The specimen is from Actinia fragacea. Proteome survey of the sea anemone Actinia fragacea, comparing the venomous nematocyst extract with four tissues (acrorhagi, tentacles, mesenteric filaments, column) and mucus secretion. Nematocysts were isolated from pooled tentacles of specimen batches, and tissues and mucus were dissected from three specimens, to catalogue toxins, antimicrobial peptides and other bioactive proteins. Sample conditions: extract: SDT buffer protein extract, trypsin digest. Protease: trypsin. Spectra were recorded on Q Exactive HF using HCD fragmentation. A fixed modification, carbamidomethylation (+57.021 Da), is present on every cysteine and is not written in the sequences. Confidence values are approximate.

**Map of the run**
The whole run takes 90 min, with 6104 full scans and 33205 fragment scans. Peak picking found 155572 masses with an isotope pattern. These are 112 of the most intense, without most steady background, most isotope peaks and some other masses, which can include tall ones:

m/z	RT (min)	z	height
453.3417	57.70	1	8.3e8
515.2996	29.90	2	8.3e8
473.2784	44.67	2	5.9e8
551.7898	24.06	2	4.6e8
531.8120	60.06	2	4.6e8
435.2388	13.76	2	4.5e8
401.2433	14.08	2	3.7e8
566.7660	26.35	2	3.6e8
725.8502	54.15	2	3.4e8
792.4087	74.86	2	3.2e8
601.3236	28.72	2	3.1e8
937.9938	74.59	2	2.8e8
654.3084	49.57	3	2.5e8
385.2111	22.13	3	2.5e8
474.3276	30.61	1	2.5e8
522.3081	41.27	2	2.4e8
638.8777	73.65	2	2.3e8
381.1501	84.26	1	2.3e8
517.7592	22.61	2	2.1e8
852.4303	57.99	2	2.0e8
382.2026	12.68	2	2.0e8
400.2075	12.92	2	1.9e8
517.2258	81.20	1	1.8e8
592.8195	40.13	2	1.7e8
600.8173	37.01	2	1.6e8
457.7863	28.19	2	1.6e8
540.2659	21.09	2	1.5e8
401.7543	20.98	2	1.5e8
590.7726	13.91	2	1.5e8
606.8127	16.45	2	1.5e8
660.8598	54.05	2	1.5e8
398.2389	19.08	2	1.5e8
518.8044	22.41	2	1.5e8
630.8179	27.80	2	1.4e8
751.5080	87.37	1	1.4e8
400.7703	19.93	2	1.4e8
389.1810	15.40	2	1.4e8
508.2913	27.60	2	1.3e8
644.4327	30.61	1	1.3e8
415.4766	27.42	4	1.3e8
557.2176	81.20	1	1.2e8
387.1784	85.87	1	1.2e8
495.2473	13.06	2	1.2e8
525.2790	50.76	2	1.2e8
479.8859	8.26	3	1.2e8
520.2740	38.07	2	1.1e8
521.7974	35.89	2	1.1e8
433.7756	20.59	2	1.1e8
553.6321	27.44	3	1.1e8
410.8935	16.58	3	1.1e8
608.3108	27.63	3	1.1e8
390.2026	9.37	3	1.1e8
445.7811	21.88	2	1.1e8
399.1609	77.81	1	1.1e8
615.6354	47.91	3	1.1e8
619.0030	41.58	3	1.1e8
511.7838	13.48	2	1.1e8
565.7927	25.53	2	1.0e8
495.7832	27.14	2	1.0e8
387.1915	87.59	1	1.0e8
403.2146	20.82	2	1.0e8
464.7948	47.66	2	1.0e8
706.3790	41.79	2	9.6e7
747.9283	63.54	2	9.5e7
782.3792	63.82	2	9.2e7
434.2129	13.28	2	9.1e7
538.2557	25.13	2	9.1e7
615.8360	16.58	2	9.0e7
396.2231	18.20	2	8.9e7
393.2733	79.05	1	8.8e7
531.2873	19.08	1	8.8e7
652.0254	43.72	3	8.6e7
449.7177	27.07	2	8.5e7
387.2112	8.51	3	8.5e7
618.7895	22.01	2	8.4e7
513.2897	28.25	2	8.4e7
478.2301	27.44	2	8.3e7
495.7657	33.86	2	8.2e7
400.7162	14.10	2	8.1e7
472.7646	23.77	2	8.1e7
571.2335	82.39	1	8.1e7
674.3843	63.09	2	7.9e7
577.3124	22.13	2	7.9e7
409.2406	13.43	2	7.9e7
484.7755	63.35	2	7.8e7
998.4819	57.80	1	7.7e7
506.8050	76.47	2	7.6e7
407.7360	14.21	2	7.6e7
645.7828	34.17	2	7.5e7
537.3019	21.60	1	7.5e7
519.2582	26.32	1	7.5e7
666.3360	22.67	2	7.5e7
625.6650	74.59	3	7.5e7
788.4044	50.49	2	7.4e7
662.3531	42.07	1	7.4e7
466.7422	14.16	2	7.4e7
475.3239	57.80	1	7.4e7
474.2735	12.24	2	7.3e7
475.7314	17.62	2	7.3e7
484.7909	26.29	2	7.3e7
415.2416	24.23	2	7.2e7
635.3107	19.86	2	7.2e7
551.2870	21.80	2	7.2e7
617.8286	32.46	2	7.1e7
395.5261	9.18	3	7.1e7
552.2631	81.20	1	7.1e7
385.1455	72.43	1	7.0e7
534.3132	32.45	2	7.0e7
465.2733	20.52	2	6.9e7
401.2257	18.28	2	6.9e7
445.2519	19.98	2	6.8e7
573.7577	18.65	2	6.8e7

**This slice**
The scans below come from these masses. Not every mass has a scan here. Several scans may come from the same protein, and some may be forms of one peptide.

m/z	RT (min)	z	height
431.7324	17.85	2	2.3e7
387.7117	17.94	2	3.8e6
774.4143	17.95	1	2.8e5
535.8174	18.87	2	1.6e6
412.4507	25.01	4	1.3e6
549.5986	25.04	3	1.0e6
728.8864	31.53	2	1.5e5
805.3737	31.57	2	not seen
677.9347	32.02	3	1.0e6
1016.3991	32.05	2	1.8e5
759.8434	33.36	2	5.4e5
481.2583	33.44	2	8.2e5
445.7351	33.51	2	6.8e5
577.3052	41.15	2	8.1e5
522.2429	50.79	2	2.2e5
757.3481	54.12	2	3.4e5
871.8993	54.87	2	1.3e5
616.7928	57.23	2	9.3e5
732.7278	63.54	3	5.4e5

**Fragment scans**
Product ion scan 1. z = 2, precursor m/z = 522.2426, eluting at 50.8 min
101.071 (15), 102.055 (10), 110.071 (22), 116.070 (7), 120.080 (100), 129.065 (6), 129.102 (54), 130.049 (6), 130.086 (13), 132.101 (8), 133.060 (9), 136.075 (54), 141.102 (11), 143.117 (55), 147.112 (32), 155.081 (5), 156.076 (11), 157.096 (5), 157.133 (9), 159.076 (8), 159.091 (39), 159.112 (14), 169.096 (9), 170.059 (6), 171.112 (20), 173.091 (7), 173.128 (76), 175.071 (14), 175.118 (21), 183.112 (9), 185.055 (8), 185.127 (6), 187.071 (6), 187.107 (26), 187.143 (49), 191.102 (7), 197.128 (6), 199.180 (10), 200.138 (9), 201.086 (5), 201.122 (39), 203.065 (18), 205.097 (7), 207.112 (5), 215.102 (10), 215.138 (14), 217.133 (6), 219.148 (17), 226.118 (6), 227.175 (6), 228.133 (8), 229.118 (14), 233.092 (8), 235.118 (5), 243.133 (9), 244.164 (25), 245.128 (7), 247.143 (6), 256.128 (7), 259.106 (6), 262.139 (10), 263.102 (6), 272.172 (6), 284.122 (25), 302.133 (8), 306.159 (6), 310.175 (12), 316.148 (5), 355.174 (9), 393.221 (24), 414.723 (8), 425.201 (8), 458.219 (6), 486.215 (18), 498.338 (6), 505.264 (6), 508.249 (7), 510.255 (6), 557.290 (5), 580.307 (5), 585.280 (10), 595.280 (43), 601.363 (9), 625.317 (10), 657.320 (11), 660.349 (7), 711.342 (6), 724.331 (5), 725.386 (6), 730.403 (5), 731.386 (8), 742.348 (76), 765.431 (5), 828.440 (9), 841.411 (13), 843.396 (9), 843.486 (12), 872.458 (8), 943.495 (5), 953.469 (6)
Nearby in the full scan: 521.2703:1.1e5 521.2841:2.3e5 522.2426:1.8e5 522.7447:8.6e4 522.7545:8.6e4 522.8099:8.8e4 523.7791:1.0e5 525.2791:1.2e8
First choice: DSVFSDFAR
Estimated confidence: 99%
Annotation:
* 175.118 = y1
* 393.221 = y3
* 508.249 = y4
* 595.280 = y5
* 742.348 = y6
* 841.411 = y7
* 203.065 = b2
* 302.133 = b3
* 724.331 = y6-H2O
* 185.055 = b2-H2O
* 284.122 = b3-H2O
* 175.071 = a2
* 120.080 = Imm-F

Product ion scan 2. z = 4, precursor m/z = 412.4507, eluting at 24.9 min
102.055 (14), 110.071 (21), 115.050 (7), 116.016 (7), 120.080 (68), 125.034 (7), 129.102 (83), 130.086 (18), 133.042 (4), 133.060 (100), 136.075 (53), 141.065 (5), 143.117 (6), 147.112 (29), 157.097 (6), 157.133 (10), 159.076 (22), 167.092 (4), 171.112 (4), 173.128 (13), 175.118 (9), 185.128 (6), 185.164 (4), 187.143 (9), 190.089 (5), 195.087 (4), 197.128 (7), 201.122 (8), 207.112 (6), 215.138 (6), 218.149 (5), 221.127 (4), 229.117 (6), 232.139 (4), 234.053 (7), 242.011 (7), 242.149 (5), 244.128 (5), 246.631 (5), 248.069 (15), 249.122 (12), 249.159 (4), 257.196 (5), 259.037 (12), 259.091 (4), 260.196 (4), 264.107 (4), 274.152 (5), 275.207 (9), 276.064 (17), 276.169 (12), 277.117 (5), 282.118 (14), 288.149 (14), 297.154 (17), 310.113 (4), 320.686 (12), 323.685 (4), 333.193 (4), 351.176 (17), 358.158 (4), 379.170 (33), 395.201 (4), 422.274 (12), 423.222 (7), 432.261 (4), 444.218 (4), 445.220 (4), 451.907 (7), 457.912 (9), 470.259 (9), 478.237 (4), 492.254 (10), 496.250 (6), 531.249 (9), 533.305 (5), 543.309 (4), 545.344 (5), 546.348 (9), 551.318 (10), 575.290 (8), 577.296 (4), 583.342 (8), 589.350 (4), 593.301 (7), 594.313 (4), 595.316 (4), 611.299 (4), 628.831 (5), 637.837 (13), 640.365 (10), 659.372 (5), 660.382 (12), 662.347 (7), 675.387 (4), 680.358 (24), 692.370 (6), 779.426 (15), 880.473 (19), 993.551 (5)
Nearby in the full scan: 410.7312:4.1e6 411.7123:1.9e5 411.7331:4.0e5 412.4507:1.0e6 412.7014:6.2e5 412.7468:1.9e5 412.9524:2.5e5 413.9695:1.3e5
First choice: DCPSGHLTVEEFKK
Estimated confidence: 99%
Annotation:
* 147.112 = y1
* 275.207 = y2
* 422.274 = y3
* 551.318 = y4
* 680.358 = y5
* 779.426 = y6
* 880.473 = y7
* 993.551 = y8
* 637.837 = y11(2+)
* 457.912 = y12(3+)
* 276.064 = b2
* 129.102 = y1-H2O
* 130.086 = y1-NH3
* 257.196 = y2-H2O
* 533.305 = y4-H2O
* 662.347 = y5-H2O
* 628.831 = y11-H2O(2+)
* 248.069 = a2
* 264.107 = internal-SGH-H2O
* 282.118 = internal-SGH
* 358.158 = internal-VEE
* 379.170 = internal-PSGH
* 395.201 = internal-SGHL
* 492.254 = internal-PSGHL
* 593.301 = internal-PSGHLT
* 102.055 = Imm-E
* 110.071 = Imm-H
* 120.080 = Imm-F
* 133.042 = Imm-C(cam)

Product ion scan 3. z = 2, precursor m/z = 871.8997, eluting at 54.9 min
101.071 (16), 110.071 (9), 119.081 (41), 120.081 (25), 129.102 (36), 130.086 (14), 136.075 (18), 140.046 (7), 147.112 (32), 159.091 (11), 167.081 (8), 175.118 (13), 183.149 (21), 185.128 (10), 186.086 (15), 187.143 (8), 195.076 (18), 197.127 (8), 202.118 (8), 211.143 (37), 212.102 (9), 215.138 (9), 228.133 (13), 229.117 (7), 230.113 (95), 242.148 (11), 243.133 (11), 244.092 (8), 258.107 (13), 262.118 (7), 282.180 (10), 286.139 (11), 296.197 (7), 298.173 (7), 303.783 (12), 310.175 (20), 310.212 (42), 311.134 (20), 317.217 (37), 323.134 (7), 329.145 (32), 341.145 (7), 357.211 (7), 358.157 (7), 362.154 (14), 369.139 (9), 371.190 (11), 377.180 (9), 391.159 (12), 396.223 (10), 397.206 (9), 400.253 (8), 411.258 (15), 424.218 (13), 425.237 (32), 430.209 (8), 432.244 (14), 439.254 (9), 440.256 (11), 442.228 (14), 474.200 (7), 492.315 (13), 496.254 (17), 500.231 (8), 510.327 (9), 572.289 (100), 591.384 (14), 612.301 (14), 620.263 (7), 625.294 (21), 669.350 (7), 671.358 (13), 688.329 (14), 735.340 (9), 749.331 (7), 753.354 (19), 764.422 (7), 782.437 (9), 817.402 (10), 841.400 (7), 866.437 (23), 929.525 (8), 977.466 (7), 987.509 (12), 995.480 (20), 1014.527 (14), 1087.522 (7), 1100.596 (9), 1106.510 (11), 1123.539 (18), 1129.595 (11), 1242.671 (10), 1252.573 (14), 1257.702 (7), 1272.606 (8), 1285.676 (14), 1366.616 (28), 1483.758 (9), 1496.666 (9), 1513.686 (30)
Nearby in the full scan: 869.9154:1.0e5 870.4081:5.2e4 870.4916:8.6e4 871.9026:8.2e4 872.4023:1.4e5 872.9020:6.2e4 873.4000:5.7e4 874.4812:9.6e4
First choice: TQFNEQELQEWYK
Estimated confidence: 99%
Annotation:
* 147.112 = y1
* 310.175 = y2
* 496.254 = y3
* 625.294 = y4
* 753.354 = y5
* 866.437 = y6
* 995.480 = y7
* 1123.539 = y8
* 1252.573 = y9
* 1366.616 = y10
* 1513.686 = y11
* 230.113 = b2
* 377.180 = b3
* 620.263 = b5
* 129.102 = y1-H2O
* 130.086 = y1-NH3
* 735.340 = y5-H2O
* 977.466 = y7-H2O
* 1106.510 = y8-NH3
* 1496.666 = y11-NH3
* 212.102 = b2-H2O
* 474.200 = b4-NH3
* 202.118 = a2
* 371.190 = internal-QEL
* 391.159 = internal-FNE
* 500.231 = internal-EQEL
* 101.071 = Imm-Q
* 120.081 = Imm-F
* 136.075 = Imm-Y
* 159.091 = Imm-W

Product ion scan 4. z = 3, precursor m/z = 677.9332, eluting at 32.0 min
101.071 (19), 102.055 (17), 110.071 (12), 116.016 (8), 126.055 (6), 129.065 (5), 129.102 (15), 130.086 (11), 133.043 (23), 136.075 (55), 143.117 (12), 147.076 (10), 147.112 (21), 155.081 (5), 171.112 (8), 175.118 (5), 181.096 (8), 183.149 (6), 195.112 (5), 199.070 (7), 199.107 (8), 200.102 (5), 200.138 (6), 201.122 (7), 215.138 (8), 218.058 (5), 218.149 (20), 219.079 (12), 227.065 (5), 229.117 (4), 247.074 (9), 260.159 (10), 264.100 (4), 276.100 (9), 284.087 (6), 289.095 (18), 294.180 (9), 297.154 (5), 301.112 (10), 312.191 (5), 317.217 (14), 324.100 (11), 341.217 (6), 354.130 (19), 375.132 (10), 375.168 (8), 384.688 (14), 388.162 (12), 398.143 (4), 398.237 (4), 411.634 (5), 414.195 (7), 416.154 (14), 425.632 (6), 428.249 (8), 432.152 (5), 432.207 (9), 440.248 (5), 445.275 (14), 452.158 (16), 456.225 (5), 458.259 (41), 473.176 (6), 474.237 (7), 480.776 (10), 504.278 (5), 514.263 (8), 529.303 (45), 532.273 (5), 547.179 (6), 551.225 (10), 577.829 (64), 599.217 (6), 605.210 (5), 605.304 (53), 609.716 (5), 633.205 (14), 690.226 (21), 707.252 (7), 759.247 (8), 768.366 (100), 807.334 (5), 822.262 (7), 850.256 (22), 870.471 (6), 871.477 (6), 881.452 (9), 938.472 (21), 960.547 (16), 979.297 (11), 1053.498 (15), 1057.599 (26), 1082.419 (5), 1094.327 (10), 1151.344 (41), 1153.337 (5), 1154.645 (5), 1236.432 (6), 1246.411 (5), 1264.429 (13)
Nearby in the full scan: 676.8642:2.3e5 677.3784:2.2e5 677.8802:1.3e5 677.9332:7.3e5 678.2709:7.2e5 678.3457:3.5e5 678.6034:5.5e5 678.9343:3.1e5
First choice: DYHGCGCEDGLYCQVAK
Estimated confidence: 99%
Annotation:
* 147.112 = y1
* 218.149 = y2
* 317.217 = y3
* 445.275 = y4
* 605.304 = y5
* 768.366 = y6
* 384.688 = y6(2+)
* 881.452 = y7
* 938.472 = y8
* 1053.498 = y9
* 416.154 = b3
* 473.176 = b4
* 633.205 = b5
* 690.226 = b6
* 850.256 = b7
* 425.632 = b7(2+)
* 979.297 = b8
* 1094.327 = b9
* 1151.344 = b10
* 1264.429 = b11
* 129.102 = y1-H2O
* 130.086 = y1-NH3
* 200.138 = y2-H2O
* 201.122 = y2-NH3
* 428.249 = y4-NH3
* 398.143 = b3-H2O
* 1246.411 = b11-H2O
* 388.162 = a3
* 605.210 = a5
* 822.262 = a7
* 1236.432 = a11
* 143.117 = internal-GL-CO
* 171.112 = internal-GL
* 218.058 = internal-GC
* 289.095 = internal-CQ
* 324.100 = internal-YC
* 452.158 = internal-YCQ
* 551.225 = internal-YCQV
* 101.071 = Imm-Q
* 102.055 = Imm-E
* 110.071 = Imm-H
* 133.043 = Imm-C(cam)
* 136.075 = Imm-Y

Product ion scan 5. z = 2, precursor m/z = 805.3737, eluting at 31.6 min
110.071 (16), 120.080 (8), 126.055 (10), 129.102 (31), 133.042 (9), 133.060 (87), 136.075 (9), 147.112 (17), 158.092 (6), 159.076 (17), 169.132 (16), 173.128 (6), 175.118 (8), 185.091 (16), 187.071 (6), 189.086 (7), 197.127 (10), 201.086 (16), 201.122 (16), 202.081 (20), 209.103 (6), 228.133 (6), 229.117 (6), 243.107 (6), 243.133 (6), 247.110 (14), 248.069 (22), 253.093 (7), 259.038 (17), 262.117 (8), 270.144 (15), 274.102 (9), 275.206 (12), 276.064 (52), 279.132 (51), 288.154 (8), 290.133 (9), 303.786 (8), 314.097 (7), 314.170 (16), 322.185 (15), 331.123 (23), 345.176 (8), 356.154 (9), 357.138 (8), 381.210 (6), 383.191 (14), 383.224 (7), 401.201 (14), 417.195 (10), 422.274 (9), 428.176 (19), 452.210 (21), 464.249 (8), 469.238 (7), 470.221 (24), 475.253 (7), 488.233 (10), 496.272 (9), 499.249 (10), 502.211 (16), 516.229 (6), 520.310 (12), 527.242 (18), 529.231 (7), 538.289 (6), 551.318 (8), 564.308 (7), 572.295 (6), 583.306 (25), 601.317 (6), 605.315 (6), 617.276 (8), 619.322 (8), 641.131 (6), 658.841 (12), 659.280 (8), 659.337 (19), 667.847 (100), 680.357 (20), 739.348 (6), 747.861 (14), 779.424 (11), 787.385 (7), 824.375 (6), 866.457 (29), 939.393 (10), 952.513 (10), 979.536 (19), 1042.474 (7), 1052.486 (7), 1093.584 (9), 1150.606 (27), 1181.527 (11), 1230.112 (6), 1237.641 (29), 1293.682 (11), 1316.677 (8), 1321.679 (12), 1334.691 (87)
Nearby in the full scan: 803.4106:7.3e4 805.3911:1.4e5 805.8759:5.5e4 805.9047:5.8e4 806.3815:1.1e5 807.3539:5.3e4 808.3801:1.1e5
First choice: DCPSGNLSVEEFKK
Estimated confidence: 90%
Annotation:
* 147.112 = y1
* 275.206 = y2
* 422.274 = y3
* 551.318 = y4
* 680.357 = y5
* 779.424 = y6
* 866.457 = y7
* 979.536 = y8
* 1093.584 = y9
* 1150.606 = y10
* 1237.641 = y11
* 619.322 = y11(2+)
* 1334.691 = y12
* 667.847 = y12(2+)
* 747.861 = y13(2+)
* 276.064 = b2
* 129.102 = y1-H2O
* 538.289 = y9-H2O(2+)
* 1316.677 = y12-H2O
* 658.841 = y12-H2O(2+)
* 659.337 = y12-NH3(2+)
* 739.348 = y13-NH3(2+)
* 248.069 = a2
* 356.154 = internal-PSGN
* 469.238 = internal-PSGNL
* 120.080 = Imm-F
* 133.042 = Imm-C(cam)

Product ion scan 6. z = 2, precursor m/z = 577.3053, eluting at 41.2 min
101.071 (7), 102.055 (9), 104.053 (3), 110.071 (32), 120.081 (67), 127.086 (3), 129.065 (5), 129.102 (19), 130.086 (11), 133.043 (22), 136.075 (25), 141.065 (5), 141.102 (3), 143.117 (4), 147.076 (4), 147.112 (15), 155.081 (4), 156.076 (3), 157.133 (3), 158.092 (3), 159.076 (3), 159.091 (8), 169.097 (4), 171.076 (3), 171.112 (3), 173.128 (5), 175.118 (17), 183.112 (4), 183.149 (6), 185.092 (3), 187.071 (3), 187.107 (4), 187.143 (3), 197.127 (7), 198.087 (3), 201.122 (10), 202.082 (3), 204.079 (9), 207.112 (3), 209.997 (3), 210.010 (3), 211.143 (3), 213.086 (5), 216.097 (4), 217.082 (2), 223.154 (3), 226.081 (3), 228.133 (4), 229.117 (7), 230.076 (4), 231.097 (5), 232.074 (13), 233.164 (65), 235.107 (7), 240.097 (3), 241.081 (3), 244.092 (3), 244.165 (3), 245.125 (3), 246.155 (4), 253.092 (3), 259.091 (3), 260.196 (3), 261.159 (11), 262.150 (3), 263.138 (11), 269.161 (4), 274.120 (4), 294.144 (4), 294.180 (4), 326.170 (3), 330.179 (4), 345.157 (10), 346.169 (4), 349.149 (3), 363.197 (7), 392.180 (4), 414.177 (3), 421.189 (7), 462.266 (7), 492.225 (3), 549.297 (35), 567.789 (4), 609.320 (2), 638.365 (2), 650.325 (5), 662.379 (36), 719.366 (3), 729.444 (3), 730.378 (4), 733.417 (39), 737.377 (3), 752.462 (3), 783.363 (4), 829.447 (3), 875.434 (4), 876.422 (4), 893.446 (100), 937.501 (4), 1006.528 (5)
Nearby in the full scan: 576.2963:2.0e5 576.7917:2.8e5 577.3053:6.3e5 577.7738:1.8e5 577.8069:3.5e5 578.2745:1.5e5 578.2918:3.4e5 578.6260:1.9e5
First choice: FICALSVTSR
Estimated confidence: 99%
Annotation:
* 175.118 = y1
* 262.150 = y2
* 363.197 = y3
* 462.266 = y4
* 549.297 = y5
* 662.379 = y6
* 733.417 = y7
* 893.446 = y8
* 1006.528 = y9
* 261.159 = b2
* 421.189 = b3
* 492.225 = b4
* 158.092 = y1-NH3
* 245.125 = y2-NH3
* 346.169 = y3-NH3
* 875.434 = y8-H2O
* 876.422 = y8-NH3
* 233.164 = a2
* 169.097 = internal-SV-H2O
* 173.128 = internal-LS-CO
* 183.112 = internal-LS-H2O
* 187.107 = internal-SV
* 201.122 = internal-LS
* 204.079 = internal-CA-CO
* 232.074 = internal-CA
* 274.120 = internal-IC
* 345.157 = internal-ICA
* 120.081 = Imm-F
* 133.043 = Imm-C(cam)

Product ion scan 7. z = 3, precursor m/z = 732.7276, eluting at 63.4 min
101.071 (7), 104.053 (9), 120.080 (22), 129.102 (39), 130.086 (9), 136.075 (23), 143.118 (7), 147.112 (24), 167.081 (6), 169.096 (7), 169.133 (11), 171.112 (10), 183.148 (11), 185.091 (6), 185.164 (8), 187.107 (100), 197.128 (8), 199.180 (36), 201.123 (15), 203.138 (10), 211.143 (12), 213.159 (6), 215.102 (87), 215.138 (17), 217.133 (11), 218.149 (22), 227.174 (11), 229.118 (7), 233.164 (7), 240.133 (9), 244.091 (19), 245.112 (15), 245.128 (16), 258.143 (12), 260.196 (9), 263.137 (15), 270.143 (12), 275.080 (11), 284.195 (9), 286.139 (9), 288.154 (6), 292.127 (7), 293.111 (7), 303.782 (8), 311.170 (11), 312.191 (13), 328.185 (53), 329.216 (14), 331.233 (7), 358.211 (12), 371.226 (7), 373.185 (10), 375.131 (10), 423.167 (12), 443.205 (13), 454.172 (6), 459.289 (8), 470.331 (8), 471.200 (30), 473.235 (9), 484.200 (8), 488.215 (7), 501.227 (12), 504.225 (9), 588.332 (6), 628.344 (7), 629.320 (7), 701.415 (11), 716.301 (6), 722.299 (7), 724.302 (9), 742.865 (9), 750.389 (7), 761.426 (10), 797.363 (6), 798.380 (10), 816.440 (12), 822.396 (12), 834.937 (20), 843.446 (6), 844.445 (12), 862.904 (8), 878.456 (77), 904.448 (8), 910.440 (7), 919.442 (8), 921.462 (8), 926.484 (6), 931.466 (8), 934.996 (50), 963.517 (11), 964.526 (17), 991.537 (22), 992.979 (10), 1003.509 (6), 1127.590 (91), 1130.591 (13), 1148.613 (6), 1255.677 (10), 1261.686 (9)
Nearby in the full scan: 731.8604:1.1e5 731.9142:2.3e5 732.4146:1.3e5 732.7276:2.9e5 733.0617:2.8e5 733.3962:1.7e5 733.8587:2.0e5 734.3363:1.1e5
First choice: DVIISGLNEKPVDDLEQIAK
Estimated confidence: 99%
Annotation:
* 147.112 = y1
* 218.149 = y2
* 331.233 = y3
* 459.289 = y4
* 588.332 = y5
* 701.415 = y6
* 816.440 = y7
* 931.466 = y8
* 1127.590 = y10
* 1255.677 = y11
* 628.344 = y11(2+)
* 834.937 = y15(2+)
* 878.456 = y16(2+)
* 934.996 = y17(2+)
* 991.537 = y18(2+)
* 215.102 = b2
* 328.185 = b3
* 129.102 = y1-H2O
* 130.086 = y1-NH3
* 201.123 = y2-NH3
* 926.484 = y17-NH3(2+)
* 187.107 = a2
* 143.118 = internal-GL-CO
* 169.133 = internal-PV-CO
* 171.112 = internal-GL
* 185.164 = internal-VI-CO
* 197.128 = internal-PV
* 199.180 = internal-II-CO
* 213.159 = internal-VI
* 227.174 = internal-II
* 229.118 = internal-DL
* 240.133 = internal-EK-H2O
* 244.091 = internal-NE
* 258.143 = internal-EK
* 371.226 = internal-IISG
* 101.071 = Imm-Q

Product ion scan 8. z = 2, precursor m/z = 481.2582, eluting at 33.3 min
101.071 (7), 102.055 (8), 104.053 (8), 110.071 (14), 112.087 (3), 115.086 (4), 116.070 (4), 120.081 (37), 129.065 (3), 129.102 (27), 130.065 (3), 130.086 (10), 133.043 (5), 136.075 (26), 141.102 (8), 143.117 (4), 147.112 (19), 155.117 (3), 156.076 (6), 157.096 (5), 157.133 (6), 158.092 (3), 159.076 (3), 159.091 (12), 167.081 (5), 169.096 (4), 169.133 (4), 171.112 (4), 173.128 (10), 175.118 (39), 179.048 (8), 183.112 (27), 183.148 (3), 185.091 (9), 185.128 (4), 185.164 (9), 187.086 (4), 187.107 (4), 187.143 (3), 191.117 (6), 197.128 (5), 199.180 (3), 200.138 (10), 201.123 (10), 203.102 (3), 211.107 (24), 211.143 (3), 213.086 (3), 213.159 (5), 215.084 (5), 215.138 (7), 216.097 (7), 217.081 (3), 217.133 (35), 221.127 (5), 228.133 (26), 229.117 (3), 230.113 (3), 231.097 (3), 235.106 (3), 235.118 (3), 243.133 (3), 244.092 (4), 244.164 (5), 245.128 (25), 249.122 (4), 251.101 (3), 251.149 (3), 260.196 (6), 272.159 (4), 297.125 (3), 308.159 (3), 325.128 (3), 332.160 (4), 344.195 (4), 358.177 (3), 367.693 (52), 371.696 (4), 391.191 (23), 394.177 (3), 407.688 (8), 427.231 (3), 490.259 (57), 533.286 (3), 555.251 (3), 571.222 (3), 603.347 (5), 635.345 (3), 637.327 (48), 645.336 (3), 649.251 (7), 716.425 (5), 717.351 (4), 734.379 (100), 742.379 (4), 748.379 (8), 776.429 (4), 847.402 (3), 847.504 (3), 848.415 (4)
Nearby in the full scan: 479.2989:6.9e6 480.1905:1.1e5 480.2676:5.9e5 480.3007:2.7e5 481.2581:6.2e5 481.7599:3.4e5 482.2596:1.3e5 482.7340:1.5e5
First choice: LNPFVTDR
Estimated confidence: 99%
Annotation:
* 175.118 = y1
* 391.191 = y3
* 490.259 = y4
* 637.327 = y5
* 734.379 = y6
* 367.693 = y6(2+)
* 848.415 = y7
* 228.133 = b2
* 158.092 = y1-NH3
* 717.351 = y6-NH3
* 211.107 = b2-NH3
* 308.159 = b3-NH3
* 200.138 = a2
* 173.128 = internal-VT-CO
* 183.112 = internal-VT-H2O
* 201.123 = internal-VT
* 217.081 = internal-TD
* 217.133 = internal-PF-CO
* 245.128 = internal-PF
* 344.195 = internal-PFV
* 112.087 = Imm-R-NH3
* 120.081 = Imm-F

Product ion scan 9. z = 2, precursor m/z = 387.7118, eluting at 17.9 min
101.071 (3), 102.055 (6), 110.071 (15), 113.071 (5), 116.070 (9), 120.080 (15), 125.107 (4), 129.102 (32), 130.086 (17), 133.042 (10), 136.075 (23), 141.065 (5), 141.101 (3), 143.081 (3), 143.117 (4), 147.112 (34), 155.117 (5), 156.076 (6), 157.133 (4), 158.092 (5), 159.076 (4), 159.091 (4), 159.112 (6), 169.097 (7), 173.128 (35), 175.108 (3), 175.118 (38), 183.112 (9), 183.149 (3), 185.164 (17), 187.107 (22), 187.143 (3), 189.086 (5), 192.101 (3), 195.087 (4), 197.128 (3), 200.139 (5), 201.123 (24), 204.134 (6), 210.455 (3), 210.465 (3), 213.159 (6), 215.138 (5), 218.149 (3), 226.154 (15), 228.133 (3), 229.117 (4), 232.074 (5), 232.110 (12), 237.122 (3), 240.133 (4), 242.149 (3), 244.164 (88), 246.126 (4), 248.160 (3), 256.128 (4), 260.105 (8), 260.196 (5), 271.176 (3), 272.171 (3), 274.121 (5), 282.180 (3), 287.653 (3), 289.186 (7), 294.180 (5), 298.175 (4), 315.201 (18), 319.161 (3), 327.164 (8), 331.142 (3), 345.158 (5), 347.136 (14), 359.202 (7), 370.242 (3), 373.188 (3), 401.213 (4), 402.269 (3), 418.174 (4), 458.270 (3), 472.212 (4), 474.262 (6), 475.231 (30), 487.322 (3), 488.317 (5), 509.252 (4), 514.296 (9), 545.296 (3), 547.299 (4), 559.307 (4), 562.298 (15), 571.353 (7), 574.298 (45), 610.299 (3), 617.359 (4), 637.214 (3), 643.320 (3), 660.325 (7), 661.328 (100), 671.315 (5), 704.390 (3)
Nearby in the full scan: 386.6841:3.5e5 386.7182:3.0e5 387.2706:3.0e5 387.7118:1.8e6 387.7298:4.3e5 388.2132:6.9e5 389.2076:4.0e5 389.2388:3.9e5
First choice: LSVCAPK
Estimated confidence: 99%
Annotation:
* 147.112 = y1
* 244.164 = y2
* 315.201 = y3
* 475.231 = y4
* 574.298 = y5
* 287.653 = y5(2+)
* 661.328 = y6
* 201.123 = b2
* 129.102 = y1-H2O
* 130.086 = y1-NH3
* 226.154 = y2-H2O
* 298.175 = y3-NH3
* 643.320 = y6-H2O
* 183.112 = b2-H2O
* 282.180 = b3-H2O
* 610.299 = b6-H2O
* 173.128 = a2
* 141.101 = internal-AP-CO
* 159.112 = internal-SV-CO
* 169.097 = internal-AP
* 187.107 = internal-SV
* 232.074 = internal-CA
* 232.110 = internal-VC-CO
* 260.105 = internal-VC
* 331.142 = internal-VCA
* 347.136 = internal-SVC
* 418.174 = internal-SVCA
* 133.042 = Imm-C(cam)

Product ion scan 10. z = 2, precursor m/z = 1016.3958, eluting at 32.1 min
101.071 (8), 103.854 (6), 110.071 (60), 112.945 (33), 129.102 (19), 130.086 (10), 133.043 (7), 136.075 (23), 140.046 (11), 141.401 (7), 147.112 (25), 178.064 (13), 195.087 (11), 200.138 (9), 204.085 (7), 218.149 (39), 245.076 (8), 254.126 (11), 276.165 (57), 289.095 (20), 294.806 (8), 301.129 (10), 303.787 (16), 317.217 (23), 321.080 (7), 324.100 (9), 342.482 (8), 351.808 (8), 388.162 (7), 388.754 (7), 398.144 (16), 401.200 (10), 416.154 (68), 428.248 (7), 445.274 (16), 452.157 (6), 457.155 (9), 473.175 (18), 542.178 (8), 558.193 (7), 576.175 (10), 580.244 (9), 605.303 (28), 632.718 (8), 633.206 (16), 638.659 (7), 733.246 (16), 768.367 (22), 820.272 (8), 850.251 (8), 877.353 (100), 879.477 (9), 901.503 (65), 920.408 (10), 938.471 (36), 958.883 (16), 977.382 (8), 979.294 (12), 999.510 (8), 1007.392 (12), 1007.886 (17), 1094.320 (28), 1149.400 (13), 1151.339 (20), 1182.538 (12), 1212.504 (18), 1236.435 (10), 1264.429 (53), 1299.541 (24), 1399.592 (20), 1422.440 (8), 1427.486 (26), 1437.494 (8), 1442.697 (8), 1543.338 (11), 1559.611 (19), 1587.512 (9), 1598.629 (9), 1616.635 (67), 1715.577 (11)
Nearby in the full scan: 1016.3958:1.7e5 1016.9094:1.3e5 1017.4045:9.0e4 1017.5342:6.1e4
Same neutral mass as scan 4, at another charge and at about the same time. The peaks in common include that scan's b11, y1, y2, y3, y4, y5, y6 and y8.
First choice: DYHGCGCEDGLYCQVAK
Estimated confidence: 99%
Annotation:
* 147.112 = y1
* 218.149 = y2
* 317.217 = y3
* 445.274 = y4
* 605.303 = y5
* 768.367 = y6
* 938.471 = y8
* 1182.538 = y10
* 1399.592 = y12
* 1559.611 = y13
* 1616.635 = y14
* 877.353 = y15(2+)
* 958.883 = y16(2+)
* 416.154 = b3
* 473.175 = b4
* 633.206 = b5
* 850.251 = b7
* 979.294 = b8
* 1094.320 = b9
* 1151.339 = b10
* 576.175 = b10(2+)
* 1264.429 = b11
* 632.718 = b11(2+)
* 1427.486 = b12
* 1587.512 = b13
* 1715.577 = b14
* 129.102 = y1-H2O
* 130.086 = y1-NH3
* 200.138 = y2-H2O
* 428.248 = y4-NH3
* 1598.629 = y14-H2O
* 398.144 = b3-H2O
* 388.162 = a3
* 1236.435 = a11
* 1007.392 = precursor-H2O(2+)
* 1007.886 = precursor-NH3(2+)
* 195.087 = internal-HG
* 245.076 = internal-ED
* 289.095 = internal-CQ
* 301.129 = internal-YH
* 324.100 = internal-YC
* 452.157 = internal-YCQ
* 101.071 = Imm-Q
* 110.071 = Imm-H
* 133.043 = Imm-C(cam)
* 136.075 = Imm-Y

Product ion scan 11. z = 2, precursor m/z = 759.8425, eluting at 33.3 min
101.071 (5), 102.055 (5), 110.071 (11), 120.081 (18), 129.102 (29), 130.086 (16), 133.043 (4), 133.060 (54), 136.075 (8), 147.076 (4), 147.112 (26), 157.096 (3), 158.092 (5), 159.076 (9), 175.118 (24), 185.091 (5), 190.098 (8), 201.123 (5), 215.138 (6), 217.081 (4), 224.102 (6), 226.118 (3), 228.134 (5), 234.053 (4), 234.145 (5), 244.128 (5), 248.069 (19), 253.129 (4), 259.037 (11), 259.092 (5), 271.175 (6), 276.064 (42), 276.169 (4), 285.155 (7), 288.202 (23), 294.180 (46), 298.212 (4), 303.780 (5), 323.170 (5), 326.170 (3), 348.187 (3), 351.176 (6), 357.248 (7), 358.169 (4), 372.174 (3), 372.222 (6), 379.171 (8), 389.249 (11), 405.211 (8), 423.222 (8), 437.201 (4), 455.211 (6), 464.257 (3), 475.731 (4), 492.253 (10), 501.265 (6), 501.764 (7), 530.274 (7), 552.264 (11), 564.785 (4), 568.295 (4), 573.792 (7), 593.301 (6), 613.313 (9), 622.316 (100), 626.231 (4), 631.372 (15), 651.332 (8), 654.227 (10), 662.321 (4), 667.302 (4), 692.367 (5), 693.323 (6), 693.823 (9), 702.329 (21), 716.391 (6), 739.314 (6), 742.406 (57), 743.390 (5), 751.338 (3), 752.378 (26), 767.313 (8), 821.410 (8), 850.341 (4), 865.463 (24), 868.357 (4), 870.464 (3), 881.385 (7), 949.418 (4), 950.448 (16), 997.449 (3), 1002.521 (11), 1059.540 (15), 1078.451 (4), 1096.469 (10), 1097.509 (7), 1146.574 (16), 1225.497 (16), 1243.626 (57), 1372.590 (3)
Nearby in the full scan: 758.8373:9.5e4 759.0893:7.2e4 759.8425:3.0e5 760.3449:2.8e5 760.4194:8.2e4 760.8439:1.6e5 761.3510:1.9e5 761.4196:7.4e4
Against scan 2, this peptide measures about 128.10 Da lighter. Shared peaks include that scan's b2 and y1. Moved by the same mass: scan 2's y4 to 423.222 (y3 here), y5 to 552.264 (y4 here), y6 to 651.332 (y5 here), y7 to 752.378 (y6 here), y8 to 865.463 (y7 here).
First choice: DCPSGHLTVEEFK
Estimated confidence: 90%
Annotation:
* 147.112 = y1
* 294.180 = y2
* 423.222 = y3
* 552.264 = y4
* 651.332 = y5
* 752.378 = y6
* 865.463 = y7
* 1002.521 = y8
* 501.764 = y8(2+)
* 1059.540 = y9
* 530.274 = y9(2+)
* 1146.574 = y10
* 573.792 = y10(2+)
* 1243.626 = y11
* 622.316 = y11(2+)
* 702.329 = y12(2+)
* 276.064 = b2
* 654.227 = b6
* 767.313 = b7
* 868.357 = b8
* 1096.469 = b10
* 129.102 = y1-H2O
* 130.086 = y1-NH3
* 276.169 = y2-H2O
* 405.211 = y3-H2O
* 564.785 = y10-H2O(2+)
* 613.313 = y11-H2O(2+)
* 693.323 = y12-H2O(2+)
* 693.823 = y12-NH3(2+)
* 850.341 = b8-H2O
* 949.418 = b9-H2O
* 1078.451 = b10-H2O
* 248.069 = a2
* 626.231 = a6
* 739.314 = a7
* 751.338 = precursor-NH3(2+)
* 157.096 = internal-PS-CO
* 185.091 = internal-PS
* 201.123 = internal-TV
* 215.138 = internal-LT
* 259.092 = internal-EE
* 379.171 = internal-PSGH
* 492.253 = internal-PSGHL
* 593.301 = internal-PSGHLT
* 102.055 = Imm-E
* 110.071 = Imm-H
* 120.081 = Imm-F
* 133.043 = Imm-C(cam)

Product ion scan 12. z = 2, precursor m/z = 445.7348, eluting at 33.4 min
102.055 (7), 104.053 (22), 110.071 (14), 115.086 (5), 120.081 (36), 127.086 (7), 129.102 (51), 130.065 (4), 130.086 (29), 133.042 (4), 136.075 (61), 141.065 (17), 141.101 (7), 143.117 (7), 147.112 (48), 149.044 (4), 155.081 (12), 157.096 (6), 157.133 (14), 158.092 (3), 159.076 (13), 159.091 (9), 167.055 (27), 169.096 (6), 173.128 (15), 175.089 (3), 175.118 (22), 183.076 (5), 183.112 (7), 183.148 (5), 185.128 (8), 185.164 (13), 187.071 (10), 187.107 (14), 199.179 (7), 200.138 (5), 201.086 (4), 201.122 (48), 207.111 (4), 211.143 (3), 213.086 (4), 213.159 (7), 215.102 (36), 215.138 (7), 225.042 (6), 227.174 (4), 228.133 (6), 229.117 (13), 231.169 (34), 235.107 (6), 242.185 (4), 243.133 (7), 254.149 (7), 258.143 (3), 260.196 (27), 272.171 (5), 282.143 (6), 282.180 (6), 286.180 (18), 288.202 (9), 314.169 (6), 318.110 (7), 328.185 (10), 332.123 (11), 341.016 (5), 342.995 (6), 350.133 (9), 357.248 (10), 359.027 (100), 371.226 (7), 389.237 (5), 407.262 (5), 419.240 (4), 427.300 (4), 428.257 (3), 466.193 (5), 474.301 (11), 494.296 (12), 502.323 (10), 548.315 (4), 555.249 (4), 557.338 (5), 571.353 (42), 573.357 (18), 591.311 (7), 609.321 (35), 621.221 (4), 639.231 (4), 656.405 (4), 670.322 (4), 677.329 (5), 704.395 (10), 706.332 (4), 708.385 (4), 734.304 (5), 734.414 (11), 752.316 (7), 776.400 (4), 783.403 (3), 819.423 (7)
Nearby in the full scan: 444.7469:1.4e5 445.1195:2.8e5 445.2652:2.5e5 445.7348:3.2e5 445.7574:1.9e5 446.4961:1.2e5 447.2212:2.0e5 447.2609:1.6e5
First choice: ADMAIELK
Estimated confidence: 99%
Annotation:
* 147.112 = y1
* 260.196 = y2
* 389.237 = y3
* 502.323 = y4
* 573.357 = y5
* 704.395 = y6
* 819.423 = y7
* 187.071 = b2
* 318.110 = b3
* 129.102 = y1-H2O
* 130.086 = y1-NH3
* 242.185 = y2-H2O
* 371.226 = y3-H2O
* 159.076 = a2
* 102.055 = Imm-E
* 104.053 = Imm-M

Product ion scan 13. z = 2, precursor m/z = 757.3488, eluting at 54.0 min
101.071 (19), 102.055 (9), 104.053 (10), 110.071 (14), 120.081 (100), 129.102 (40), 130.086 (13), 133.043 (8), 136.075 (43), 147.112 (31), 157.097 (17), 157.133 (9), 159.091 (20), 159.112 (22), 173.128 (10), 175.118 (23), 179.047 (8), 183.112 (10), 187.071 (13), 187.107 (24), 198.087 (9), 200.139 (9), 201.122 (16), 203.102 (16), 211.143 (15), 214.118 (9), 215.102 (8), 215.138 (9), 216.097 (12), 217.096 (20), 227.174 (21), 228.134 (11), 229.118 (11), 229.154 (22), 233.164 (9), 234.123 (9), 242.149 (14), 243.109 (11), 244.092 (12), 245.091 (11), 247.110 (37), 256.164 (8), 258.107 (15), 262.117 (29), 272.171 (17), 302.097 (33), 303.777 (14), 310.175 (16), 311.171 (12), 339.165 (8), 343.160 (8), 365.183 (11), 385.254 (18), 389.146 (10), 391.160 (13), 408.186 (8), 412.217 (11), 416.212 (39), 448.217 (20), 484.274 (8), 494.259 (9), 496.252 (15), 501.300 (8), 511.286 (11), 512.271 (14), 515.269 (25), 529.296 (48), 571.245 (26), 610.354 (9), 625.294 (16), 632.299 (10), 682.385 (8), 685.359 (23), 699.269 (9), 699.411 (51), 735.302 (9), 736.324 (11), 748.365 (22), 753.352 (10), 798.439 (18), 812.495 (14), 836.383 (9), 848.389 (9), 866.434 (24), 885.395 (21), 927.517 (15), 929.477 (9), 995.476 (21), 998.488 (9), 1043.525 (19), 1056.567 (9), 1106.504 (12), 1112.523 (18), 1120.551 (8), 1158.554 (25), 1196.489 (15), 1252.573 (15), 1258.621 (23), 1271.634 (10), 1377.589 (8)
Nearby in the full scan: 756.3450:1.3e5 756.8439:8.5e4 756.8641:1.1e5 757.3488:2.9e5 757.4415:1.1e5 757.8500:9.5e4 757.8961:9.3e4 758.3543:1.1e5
Against scan 3, this peptide measures about 229.10 Da lighter. The peaks in common include scan 3's y1, y2, y3, y4, y5, y6, y7 and y9. Moved by the same mass: scan 3's b5 to 391.160 (b3 here).
First choice: FNEQELQEWYK
Estimated confidence: 99%
Annotation:
* 147.112 = y1
* 310.175 = y2
* 496.252 = y3
* 625.294 = y4
* 753.352 = y5
* 866.434 = y6
* 995.476 = y7
* 1252.573 = y9
* 262.117 = b2
* 391.160 = b3
* 129.102 = y1-H2O
* 130.086 = y1-NH3
* 736.324 = y5-NH3
* 1106.504 = y8-NH3
* 245.091 = b2-NH3
* 234.123 = a2
* 101.071 = Imm-Q
* 102.055 = Imm-E
* 120.081 = Imm-F
* 136.075 = Imm-Y
* 159.091 = Imm-W

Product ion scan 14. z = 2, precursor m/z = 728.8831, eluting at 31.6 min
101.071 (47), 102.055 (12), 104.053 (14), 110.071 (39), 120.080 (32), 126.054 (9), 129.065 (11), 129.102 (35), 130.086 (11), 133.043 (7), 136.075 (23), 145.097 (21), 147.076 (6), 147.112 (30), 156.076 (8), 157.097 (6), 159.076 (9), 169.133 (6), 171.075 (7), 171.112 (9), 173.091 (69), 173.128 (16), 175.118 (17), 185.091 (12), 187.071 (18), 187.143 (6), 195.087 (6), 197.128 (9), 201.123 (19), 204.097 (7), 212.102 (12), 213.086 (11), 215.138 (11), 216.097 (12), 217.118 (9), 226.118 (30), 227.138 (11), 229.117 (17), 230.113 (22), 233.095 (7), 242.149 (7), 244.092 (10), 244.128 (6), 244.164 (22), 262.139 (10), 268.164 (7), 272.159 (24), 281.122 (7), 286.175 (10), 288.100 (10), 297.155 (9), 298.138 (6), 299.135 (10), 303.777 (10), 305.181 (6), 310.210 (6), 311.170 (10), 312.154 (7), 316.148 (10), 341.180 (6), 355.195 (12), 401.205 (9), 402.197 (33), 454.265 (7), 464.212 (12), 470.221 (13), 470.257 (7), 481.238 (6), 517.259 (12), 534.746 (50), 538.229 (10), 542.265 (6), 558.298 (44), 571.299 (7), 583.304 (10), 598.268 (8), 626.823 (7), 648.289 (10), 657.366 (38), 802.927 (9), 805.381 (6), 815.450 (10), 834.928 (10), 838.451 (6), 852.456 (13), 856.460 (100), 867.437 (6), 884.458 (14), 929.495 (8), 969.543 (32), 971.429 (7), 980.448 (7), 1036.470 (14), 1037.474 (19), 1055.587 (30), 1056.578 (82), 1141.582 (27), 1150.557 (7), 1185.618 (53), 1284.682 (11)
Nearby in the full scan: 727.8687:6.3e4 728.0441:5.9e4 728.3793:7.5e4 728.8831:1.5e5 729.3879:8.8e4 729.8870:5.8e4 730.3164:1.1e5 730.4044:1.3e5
First choice: TAVESIQAVRPQAS
Estimated confidence: 90%
Annotation:
* 402.197 = y4
* 558.298 = y5
* 657.366 = y6
* 856.460 = y8
* 969.543 = y9
* 1056.578 = y10
* 1185.618 = y11
* 1284.682 = y12
* 173.091 = b2
* 272.159 = b3
* 401.205 = b4
* 1055.587 = b10
* 159.076 = y2-H2O
* 838.451 = y8-H2O
* 470.221 = b5-H2O
* 583.304 = b6-H2O
* 145.097 = a2
* 244.164 = a3
* 297.155 = internal-PQA
* 298.138 = internal-VES-H2O
* 316.148 = internal-VES
* 101.071 = Imm-Q
* 102.055 = Imm-E

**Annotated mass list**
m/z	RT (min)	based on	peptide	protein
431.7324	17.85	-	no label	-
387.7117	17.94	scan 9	LSVCAPK	Uncharacterized protein LOC116296195 (A0A6P8I5M2)
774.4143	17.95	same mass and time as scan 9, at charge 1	LSVCAPK	Uncharacterized protein LOC116296195 (A0A6P8I5M2)
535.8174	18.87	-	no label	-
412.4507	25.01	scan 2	DCPSGHLTVEEFKK	a variant or close relative of Neurocalcin homolog isoform X1 (A0A6P8IWQ5)
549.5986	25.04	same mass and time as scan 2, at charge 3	DCPSGHLTVEEFKK	a variant or close relative of Neurocalcin homolog isoform X1 (A0A6P8IWQ5)
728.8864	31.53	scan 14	TAVESIQAVRPQAS	Myb-like protein X (A0A6P8HNM3)
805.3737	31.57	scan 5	DCPSGNLSVEEFKK	Neurocalcin homolog isoform X1 (A0A6P8IWQ5)
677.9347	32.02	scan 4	DYHGCGCEDGLYCQVAK	Uncharacterized protein LOC116296195 (A0A6P8I5M2)
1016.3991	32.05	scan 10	DYHGCGCEDGLYCQVAK	Uncharacterized protein LOC116296195 (A0A6P8I5M2)
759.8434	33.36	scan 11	DCPSGHLTVEEFK	a variant or close relative of Neurocalcin homolog isoform X1 (A0A6P8IWQ5)
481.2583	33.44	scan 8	LNPFVTDR	Myb-like protein X (A0A6P8HNM3)
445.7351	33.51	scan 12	ADMAIELK	Dehydrogenase/reductase SDR family member 1-like (A0A6P8IZ65)
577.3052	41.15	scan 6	FICALSVTSR	Neurocalcin homolog isoform X1 (A0A6P8IWQ5)
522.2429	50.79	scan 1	DSVFSDFAR	Myb-like protein X (A0A6P8HNM3)
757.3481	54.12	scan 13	FNEQELQEWYK	Neurocalcin homolog isoform X1 (A0A6P8IWQ5)
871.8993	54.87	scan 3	TQFNEQELQEWYK	Neurocalcin homolog isoform X1 (A0A6P8IWQ5)
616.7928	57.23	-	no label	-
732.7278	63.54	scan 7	DVIISGLNEKPVDDLEQIAK	Basic leucine zipper and W2 domain-containing protein 1-like (A0A6P8IBI0)

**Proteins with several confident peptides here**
- Scans 1, 8 and 14: 3 peptides of Myb-like protein X (LOC116293919, A0A6P8HNM3, Actinia tenebrosa). These scans cover residues 54-62, 64-71 and 83-96 of its 577 residues.
- Scans 2, 3, 5, 6, 11 and 13: 6 peptides of Neurocalcin homolog isoform X1 (LOC116305731, A0A6P8IWQ5, Actinia tenebrosa) or of its close relatives.
- Scans 4, 9 and 10: 2 peptides of Uncharacterized protein LOC116296195 (LOC116296195, A0A6P8I5M2, Actinia tenebrosa). These scans cover residues 54-60 and 71-87 of its 101 residues.